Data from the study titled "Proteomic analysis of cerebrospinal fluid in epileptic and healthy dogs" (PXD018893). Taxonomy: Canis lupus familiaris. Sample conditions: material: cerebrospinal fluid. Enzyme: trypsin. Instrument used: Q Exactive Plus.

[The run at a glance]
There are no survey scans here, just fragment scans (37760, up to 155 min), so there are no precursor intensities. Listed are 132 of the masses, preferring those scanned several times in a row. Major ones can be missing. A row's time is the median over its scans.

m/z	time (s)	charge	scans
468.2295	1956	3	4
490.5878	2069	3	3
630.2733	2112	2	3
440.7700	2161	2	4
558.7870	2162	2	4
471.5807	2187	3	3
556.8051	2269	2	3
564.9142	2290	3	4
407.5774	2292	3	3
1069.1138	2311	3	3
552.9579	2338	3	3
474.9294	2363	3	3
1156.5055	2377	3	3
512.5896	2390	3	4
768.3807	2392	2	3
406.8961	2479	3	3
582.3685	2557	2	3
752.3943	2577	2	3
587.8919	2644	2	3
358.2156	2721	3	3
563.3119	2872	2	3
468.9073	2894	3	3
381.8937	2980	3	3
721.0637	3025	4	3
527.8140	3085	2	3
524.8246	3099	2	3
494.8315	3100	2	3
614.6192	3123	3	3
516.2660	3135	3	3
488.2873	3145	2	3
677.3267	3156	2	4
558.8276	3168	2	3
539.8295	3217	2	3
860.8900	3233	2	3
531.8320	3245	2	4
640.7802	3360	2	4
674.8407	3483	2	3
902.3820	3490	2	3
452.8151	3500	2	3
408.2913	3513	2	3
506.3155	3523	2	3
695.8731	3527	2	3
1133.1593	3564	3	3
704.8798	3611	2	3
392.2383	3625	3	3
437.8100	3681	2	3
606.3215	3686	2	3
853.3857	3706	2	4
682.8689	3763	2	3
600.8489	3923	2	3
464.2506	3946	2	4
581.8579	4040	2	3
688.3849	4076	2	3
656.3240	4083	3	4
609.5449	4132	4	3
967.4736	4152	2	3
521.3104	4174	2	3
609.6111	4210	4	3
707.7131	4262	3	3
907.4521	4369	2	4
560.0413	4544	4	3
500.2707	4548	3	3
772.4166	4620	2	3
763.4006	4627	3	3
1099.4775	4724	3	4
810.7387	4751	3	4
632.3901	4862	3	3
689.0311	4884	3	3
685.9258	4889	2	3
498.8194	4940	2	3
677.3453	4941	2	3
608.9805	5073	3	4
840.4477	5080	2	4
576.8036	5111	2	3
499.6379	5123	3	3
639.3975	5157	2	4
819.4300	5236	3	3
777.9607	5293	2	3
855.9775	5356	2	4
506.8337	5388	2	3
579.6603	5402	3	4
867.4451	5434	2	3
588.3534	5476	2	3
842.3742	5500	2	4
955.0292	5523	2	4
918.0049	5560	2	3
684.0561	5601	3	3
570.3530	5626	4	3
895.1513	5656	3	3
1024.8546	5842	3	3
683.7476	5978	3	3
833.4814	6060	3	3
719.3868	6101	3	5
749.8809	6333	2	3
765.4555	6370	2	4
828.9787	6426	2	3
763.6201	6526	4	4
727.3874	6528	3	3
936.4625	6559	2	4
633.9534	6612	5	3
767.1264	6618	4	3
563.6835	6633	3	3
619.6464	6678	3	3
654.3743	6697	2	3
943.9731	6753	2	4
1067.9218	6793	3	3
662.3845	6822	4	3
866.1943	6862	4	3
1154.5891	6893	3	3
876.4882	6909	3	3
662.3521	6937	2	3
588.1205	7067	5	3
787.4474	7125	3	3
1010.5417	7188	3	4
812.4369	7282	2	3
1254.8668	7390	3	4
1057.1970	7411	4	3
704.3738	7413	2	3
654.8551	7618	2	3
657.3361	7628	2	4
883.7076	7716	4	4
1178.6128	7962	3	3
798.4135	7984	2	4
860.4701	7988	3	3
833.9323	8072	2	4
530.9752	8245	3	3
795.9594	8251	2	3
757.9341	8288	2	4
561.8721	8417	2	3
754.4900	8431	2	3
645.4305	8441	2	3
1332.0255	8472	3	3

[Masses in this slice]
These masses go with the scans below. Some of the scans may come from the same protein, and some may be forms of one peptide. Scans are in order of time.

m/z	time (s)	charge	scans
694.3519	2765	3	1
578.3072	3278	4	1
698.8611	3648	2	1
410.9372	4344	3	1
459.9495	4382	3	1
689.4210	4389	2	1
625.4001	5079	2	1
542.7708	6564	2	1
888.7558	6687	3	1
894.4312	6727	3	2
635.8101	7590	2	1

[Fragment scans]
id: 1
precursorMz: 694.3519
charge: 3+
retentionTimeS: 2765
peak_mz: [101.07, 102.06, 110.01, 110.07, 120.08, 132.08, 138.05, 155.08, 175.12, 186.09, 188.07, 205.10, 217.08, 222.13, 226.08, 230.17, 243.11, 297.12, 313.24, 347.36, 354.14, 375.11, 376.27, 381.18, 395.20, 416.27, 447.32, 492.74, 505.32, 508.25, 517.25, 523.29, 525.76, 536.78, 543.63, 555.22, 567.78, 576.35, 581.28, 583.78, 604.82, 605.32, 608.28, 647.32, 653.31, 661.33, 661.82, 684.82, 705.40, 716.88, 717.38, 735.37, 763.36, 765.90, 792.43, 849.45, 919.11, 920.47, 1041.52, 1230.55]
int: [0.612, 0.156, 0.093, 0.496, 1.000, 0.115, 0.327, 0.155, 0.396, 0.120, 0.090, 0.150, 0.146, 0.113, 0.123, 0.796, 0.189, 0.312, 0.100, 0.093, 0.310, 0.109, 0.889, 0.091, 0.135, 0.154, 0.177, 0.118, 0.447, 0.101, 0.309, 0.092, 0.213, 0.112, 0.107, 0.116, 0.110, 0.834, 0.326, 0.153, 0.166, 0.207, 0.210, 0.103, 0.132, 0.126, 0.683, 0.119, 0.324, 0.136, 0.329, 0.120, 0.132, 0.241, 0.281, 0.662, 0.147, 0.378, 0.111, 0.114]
Likeliest peptide: FGQGVHHGVNQAGSEAEK[TMT6plex] (confident)
From: Suprabasin (SBSN, A0A8C0PM68)
Fragment assignments:
mz,ion
376.27,y1+
505.32,y2+
576.35,y3+
705.40,y4+
792.43,y5+
849.45,y6+
205.10,b2+
763.36,b7+
517.25,b10++
581.28,b11++
608.28,b6-H2O+
508.25,b10-H2O++
735.37,a7+
186.09,internal-GQ
217.08,internal-SE
243.11,internal-NQ
101.07,immonium Q
102.06,immonium E
110.07,immonium H
120.08,immonium F
230.17,whole tag

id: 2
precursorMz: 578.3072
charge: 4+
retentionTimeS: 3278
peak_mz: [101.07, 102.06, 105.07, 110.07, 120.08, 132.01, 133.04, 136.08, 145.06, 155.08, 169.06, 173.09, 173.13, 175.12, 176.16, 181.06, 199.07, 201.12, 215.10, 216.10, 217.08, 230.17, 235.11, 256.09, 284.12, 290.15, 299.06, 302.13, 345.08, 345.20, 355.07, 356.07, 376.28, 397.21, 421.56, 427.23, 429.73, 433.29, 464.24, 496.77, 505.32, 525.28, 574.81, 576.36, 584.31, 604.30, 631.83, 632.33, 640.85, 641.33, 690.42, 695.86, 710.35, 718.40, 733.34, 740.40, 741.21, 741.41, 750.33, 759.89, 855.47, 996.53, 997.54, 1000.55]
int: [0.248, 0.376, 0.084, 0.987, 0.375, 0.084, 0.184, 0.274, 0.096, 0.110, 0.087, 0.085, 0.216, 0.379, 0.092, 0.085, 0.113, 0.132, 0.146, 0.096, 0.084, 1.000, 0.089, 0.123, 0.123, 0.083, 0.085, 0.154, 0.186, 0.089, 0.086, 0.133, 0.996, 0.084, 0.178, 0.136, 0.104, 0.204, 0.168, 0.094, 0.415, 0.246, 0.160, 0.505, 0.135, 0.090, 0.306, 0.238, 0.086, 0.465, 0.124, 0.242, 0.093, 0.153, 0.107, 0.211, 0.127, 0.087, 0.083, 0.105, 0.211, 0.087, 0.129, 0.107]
Relative to scan 1, the neutral mass is about 229.17 Da heavier. The peaks in common include scan 1's y1+, y2+ and y3+. Moved by the same mass, divided by the ion's charge: that scan's b10++ to 631.83, b11++ to 695.86.
Likeliest peptide: [TMT6plex]-FGQGVHHGVNQAGSEAEK[TMT6plex] (confident)
From: Suprabasin (SBSN, A0A8C0PM68)
Fragment assignments:
mz,ion
376.28,y1+
505.32,y2+
576.36,y3+
855.47,b6+
496.77,b7++
525.28,b8++
574.81,b9++
631.83,b10++
421.56,b10+++
695.86,b11++
464.24,b11+++
759.89,b13++
216.10,internal-AGS
101.07,immonium Q
102.06,immonium E
110.07,immonium H
120.08,immonium F
230.17,whole tag

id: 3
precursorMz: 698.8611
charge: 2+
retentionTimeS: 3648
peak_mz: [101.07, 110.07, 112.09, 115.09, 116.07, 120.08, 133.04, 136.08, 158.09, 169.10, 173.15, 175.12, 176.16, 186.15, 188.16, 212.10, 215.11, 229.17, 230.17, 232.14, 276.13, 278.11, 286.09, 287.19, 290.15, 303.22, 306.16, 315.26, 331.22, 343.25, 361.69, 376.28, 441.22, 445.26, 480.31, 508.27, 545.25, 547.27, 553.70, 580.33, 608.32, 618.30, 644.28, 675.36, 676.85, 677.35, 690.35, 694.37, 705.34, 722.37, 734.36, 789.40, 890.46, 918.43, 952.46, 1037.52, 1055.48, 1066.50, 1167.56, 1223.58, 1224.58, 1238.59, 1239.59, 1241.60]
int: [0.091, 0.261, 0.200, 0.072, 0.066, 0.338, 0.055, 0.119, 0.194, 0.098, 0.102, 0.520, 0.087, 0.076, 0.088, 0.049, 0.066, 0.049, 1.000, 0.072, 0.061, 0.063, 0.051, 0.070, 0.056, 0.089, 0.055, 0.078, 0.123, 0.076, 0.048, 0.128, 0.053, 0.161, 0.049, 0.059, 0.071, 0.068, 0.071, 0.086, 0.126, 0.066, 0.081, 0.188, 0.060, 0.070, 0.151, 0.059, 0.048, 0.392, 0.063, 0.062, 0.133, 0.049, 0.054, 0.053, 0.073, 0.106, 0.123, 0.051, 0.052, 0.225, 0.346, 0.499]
Likeliest peptide: [TMT6plex]-TNYNPAFQGR (confident)
From: Ig-like domain-containing protein (A0A8P0P380)
Fragment assignments:
mz,ion
175.12,y1+
232.14,y2+
675.36,y6+
789.40,y7+
952.46,y8+
1066.50,y9+
331.22,b1+
445.26,b2+
608.32,b3+
722.37,b4+
890.46,b6+
1037.52,b7+
158.09,y1-NH3+
215.11,y2-NH3+
705.34,b4-NH3+
303.22,a1+
580.33,a3+
694.37,a4+
690.35,parent-NH3++
101.07,immonium Q
112.09,immonium R-NH3
120.08,immonium F
136.08,immonium Y
230.17,whole tag

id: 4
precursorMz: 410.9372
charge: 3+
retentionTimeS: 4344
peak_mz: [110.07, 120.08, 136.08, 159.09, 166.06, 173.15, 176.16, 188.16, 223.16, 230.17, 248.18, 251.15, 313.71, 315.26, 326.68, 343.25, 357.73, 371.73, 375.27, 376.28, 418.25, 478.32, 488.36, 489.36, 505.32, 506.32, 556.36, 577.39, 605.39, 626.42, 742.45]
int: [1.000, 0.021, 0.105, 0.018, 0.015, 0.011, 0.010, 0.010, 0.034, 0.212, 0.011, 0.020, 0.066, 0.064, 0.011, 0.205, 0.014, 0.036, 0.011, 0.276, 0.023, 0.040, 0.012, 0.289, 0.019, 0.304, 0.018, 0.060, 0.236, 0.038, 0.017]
Likeliest peptide: [TMT6plex]-LPVSVEK[TMT6plex] with an M+1 precursor (likely)
From: Dynein axonemal heavy chain 14 (DNAH14, A0A8I3RWK1), if the peptide is right
Fragment assignments:
mz,ion
376.28,y1+
505.32,y2+
343.25,b1+
626.42,b4+
315.26,a1+
230.17,whole tag
506.32,y2+ M+1

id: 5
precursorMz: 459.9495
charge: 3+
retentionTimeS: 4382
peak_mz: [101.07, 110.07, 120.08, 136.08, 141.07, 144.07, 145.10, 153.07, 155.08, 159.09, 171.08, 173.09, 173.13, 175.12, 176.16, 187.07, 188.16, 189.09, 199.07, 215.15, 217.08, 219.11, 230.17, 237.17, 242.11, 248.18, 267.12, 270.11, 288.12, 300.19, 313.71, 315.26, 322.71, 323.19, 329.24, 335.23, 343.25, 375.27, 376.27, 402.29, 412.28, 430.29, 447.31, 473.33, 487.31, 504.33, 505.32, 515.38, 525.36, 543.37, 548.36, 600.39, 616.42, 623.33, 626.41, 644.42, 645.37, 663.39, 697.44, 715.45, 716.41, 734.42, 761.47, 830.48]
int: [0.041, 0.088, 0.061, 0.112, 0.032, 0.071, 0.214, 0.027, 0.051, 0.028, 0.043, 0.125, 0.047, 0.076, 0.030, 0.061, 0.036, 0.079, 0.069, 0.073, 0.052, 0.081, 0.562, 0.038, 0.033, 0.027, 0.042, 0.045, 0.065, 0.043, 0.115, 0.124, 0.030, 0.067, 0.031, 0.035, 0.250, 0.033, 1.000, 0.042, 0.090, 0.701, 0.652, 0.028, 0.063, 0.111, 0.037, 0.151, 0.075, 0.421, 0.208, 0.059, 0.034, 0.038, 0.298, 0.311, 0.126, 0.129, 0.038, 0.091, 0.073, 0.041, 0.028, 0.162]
Likeliest peptide: [TMT6plex]-ISITADTAK[TMT6plex] (confident)
From: Ig-like domain-containing protein (A0A8P0P380)
Fragment assignments:
mz,ion
376.27,y1+
447.31,y2+
548.36,y3+
663.39,y4+
734.42,y5+
343.25,b1+
430.29,b2+
543.37,b3+
644.42,b4+
715.45,b5+
830.48,b6+
645.37,y4-H2O+
323.19,y4-H2O++
716.41,y5-H2O+
412.28,b2-H2O+
525.36,b3-H2O+
626.41,b4-H2O+
697.44,b5-H2O+
315.26,a1+
402.29,a2+
515.38,a3+
616.42,a4+
145.10,internal-TA-CO
155.08,internal-TA-H2O
173.09,internal-TA
187.07,internal-AD
189.09,internal-DT-CO
199.07,internal-DT-H2O
217.08,internal-DT
270.11,internal-TAD-H2O
288.12,internal-TAD
230.17,whole tag

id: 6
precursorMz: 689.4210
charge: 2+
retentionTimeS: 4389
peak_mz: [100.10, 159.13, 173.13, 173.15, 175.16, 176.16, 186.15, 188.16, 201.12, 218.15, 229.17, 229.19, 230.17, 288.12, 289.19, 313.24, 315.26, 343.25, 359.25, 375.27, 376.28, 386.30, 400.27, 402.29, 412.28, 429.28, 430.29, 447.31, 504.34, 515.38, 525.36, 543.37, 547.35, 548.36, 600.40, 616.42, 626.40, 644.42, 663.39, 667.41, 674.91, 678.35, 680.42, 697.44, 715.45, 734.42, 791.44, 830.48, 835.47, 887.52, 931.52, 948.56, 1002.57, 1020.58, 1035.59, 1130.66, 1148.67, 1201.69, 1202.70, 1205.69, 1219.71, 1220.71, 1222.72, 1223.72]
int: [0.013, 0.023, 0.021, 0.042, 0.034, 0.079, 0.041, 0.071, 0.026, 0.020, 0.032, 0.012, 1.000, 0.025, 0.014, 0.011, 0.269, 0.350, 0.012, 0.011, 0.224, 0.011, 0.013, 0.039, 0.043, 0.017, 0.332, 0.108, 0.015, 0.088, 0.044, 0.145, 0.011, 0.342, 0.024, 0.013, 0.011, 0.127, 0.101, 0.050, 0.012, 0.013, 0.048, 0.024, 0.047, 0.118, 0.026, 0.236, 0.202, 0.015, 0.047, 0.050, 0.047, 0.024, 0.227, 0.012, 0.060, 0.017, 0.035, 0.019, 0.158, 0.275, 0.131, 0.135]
The same neutral mass as scan 5, at another charge and at about the same time. The peaks in common include that scan's b4+, b5+, b6+, y1+, y2+, y3+, y4+ and y5+.
Likeliest peptide: [TMT6plex]-ISITADTAK[TMT6plex] (confident)
From: Ig-like domain-containing protein (A0A8P0P380)
Fragment assignments:
mz,ion
376.28,y1+
447.31,y2+
548.36,y3+
663.39,y4+
734.42,y5+
835.47,y6+
948.56,y7+
1035.59,y8+
343.25,b1+
430.29,b2+
543.37,b3+
644.42,b4+
715.45,b5+
830.48,b6+
931.52,b7+
1002.57,b8+
359.25,y1-NH3+
412.28,b2-H2O+
525.36,b3-H2O+
626.40,b4-H2O+
697.44,b5-H2O+
315.26,a1+
402.29,a2+
515.38,a3+
616.42,a4+
173.13,internal-SI-CO
201.12,internal-SI
288.12,internal-TAD
230.17,whole tag

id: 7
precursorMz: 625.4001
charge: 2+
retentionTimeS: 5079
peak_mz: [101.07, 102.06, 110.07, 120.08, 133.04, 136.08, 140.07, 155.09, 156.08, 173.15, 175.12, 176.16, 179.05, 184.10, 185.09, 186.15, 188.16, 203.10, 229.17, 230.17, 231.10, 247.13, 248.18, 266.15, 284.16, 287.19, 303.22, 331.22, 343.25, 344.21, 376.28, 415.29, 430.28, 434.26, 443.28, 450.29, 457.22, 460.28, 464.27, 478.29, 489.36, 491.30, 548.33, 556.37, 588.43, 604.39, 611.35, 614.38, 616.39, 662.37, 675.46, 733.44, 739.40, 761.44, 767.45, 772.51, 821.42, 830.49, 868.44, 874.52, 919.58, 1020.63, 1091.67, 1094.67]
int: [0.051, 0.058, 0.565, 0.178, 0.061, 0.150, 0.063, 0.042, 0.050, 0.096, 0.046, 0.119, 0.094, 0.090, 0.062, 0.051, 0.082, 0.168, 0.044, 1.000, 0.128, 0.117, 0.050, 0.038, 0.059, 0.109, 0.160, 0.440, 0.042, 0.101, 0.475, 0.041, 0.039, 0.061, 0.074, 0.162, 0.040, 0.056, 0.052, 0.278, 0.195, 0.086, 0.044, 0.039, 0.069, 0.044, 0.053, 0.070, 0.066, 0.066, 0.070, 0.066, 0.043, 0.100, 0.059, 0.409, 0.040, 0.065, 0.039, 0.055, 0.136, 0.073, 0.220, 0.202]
Likeliest peptide: unknown

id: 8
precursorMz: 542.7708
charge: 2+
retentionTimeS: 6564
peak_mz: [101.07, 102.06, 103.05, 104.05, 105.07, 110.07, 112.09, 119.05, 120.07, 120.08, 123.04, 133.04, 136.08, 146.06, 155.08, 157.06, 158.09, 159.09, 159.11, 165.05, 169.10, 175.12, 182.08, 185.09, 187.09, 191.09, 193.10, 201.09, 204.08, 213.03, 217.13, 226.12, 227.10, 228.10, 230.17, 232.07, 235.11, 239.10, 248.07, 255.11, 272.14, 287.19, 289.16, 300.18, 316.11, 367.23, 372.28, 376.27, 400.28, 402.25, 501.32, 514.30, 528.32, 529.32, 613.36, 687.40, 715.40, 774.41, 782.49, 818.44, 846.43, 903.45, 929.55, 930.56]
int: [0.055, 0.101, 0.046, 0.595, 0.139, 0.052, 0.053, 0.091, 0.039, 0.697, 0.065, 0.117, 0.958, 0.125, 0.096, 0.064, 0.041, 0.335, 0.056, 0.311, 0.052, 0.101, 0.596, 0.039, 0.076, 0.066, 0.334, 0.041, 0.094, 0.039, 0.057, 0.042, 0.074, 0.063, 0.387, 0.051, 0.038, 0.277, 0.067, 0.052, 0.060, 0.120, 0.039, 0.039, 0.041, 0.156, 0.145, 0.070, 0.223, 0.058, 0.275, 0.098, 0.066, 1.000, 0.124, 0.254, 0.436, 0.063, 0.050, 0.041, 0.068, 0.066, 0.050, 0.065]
Likeliest peptide: [TMT6plex]-GLEWMGY (confident)
From: Ig-like domain-containing protein (A0A8P0P380)
Fragment assignments:
mz,ion
182.08,y1+
239.10,y2+
287.19,b1+
400.28,b2+
529.32,b3+
715.40,b4+
846.43,b5+
372.28,a2+
501.32,a3+
687.40,a4+
818.44,a5+
102.06,immonium E
104.05,immonium M
136.08,immonium Y
159.09,immonium W
230.17,whole tag

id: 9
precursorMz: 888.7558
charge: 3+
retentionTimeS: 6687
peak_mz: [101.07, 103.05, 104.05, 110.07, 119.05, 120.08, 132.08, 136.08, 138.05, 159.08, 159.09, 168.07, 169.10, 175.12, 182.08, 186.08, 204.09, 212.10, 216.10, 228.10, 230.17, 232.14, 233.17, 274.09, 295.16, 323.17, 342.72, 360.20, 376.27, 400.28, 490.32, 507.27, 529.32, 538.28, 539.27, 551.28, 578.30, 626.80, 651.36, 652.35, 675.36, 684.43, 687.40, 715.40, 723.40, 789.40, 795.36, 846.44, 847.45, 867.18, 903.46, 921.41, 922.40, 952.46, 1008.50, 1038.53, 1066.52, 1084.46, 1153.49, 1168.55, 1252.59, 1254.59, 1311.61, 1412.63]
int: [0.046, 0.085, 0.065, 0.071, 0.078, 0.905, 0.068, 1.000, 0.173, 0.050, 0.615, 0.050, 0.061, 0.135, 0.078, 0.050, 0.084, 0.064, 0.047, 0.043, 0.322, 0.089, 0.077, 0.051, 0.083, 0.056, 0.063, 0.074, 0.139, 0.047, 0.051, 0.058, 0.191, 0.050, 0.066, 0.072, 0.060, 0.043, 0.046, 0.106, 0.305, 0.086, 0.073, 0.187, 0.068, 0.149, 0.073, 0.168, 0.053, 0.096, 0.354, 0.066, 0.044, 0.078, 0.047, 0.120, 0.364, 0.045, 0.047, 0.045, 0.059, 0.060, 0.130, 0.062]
Relative to scan 3, the neutral mass is about 1267.54 Da heavier. The peaks in common include scan 3's y1+, y2+, y6+, y7+ and y8+.
Likeliest peptide: [TMT6plex]-GLEWMGYWTGSTNYNPAFQGR (confident)
From: Ig-like domain-containing protein (A0A8P0P380)
Fragment assignments:
mz,ion
175.12,y1+
232.14,y2+
360.20,y3+
507.27,y4+
578.30,y5+
675.36,y6+
789.40,y7+
952.46,y8+
1254.59,y11+
1311.61,y12+
400.28,b2+
529.32,b3+
715.40,b4+
846.44,b5+
903.46,b6+
1066.52,b7+
1252.59,b8+
687.40,a4+
1038.53,a7+
159.08,internal-TG
169.10,internal-PA
212.10,internal-NP
216.10,internal-TN
101.07,immonium Q
104.05,immonium M
120.08,immonium F
136.08,immonium Y
159.09,immonium W
230.17,whole tag

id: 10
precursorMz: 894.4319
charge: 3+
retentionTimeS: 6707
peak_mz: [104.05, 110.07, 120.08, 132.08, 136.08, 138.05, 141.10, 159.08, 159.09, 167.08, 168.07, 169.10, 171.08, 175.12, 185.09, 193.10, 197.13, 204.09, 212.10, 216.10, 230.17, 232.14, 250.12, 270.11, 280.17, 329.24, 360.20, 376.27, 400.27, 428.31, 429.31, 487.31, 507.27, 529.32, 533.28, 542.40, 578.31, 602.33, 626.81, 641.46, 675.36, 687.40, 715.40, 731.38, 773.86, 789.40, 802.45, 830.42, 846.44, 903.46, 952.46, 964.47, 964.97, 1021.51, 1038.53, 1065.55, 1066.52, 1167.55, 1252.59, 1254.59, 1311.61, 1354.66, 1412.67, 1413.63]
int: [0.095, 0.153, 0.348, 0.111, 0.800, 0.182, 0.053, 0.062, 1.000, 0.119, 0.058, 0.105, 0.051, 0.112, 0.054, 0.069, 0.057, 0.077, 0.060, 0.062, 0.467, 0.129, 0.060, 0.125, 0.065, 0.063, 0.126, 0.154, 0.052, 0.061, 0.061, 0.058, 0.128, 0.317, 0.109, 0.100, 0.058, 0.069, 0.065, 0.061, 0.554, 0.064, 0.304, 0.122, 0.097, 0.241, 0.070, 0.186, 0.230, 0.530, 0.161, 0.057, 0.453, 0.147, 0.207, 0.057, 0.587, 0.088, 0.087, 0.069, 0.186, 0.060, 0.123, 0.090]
Likeliest peptide: [TMT6plex]-GLEWMGYW[Oxidation]TGSTNYNPAFQGR with an M+1 precursor (probable)
From: Ig-like domain-containing protein (A0A8P0P380)
Fragment assignments:
mz,ion
175.12,y1+
232.14,y2+
360.20,y3+
507.27,y4+
578.31,y5+
675.36,y6+
789.40,y7+
952.46,y8+
1167.55,y10+
1254.59,y11+
1311.61,y12+
1412.67,y13+
400.27,b2+
529.32,b3+
715.40,b4+
846.44,b5+
903.46,b6+
1066.52,b7+
687.40,a4+
1038.53,a7+
141.10,internal-PA-CO
159.08,internal-TG
169.10,internal-PA
212.10,internal-NP
216.10,internal-TN
104.05,immonium M
120.08,immonium F
136.08,immonium Y
159.09,immonium W
230.17,whole tag

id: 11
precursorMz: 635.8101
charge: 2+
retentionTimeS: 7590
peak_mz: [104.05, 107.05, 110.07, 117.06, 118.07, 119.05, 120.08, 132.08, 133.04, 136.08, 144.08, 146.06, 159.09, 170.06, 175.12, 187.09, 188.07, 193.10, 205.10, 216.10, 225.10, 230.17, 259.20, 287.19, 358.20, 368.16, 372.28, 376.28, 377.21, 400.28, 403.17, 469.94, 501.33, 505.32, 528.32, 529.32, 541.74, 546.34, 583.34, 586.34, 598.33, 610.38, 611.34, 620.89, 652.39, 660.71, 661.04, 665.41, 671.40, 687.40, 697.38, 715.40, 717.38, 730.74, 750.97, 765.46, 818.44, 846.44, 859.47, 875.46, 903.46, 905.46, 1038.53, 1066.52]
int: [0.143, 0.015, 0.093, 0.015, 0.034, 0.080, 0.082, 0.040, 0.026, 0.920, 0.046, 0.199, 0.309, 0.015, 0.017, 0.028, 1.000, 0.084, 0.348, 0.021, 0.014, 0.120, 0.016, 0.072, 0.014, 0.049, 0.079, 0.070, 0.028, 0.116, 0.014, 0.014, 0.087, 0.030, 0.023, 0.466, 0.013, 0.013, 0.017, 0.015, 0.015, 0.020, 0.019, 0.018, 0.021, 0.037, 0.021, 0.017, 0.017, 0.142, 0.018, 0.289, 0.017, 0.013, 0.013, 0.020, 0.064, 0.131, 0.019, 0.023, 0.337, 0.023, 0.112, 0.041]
Relative to scan 8, this peptide measures about 186.08 Da heavier. Shared peaks include scan 8's b1+, b2+, b3+, b4+ and b5+. Moved by the same mass: that scan's y1+ to 368.16 (y2+ here).
Likeliest peptide: [TMT6plex]-GLEWMGYW (confident)
From: Ig-like domain-containing protein (A0A8P0P380)
Fragment assignments:
mz,ion
205.10,y1+
368.16,y2+
287.19,b1+
400.28,b2+
529.32,b3+
715.40,b4+
846.44,b5+
903.46,b6+
1066.52,b7+
187.09,y1-H2O+
697.38,b4-H2O+
259.20,a1+
372.28,a2+
501.33,a3+
687.40,a4+
818.44,a5+
875.46,a6+
1038.53,a7+
104.05,immonium M
136.08,immonium Y
159.09,immonium W
230.17,whole tag

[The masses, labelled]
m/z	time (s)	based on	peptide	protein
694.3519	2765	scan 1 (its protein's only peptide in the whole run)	FGQGVHHGVNQAGSEAEK[TMT6plex]	SBSN (rests on one peptide)
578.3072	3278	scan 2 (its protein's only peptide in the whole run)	[TMT6plex]-FGQGVHHGVNQAGSEAEK[TMT6plex]	SBSN (rests on one peptide)
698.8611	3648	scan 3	[TMT6plex]-TNYNPAFQGR	Ig-like domain-containing protein (A0A8P0P380)
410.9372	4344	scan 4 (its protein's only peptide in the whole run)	[TMT6plex]-LPVSVEK[TMT6plex] with an M+1 precursor (uncertain)	DNAH14, if the peptide is right (rests on one peptide)
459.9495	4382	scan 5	[TMT6plex]-ISITADTAK[TMT6plex]	Ig-like domain-containing protein (A0A8P0P380)
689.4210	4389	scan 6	[TMT6plex]-ISITADTAK[TMT6plex]	Ig-like domain-containing protein (A0A8P0P380)
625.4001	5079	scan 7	unknown	-
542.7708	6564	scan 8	[TMT6plex]-GLEWMGY	Ig-like domain-containing protein (A0A8P0P380)
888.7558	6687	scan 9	[TMT6plex]-GLEWMGYWTGSTNYNPAFQGR	Ig-like domain-containing protein (A0A8P0P380)
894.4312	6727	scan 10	[TMT6plex]-GLEWMGYW[Oxidation]TGSTNYNPAFQGR with an M+1 precursor	Ig-like domain-containing protein (A0A8P0P380)
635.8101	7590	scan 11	[TMT6plex]-GLEWMGYW	Ig-like domain-containing protein (A0A8P0P380)

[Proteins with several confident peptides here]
- Scans 3, 5, 6, 8, 9, 10 and 11: 5 peptides of Ig-like domain-containing protein (A0A8P0P380). These scans cover residues 64-93 of its 203 residues.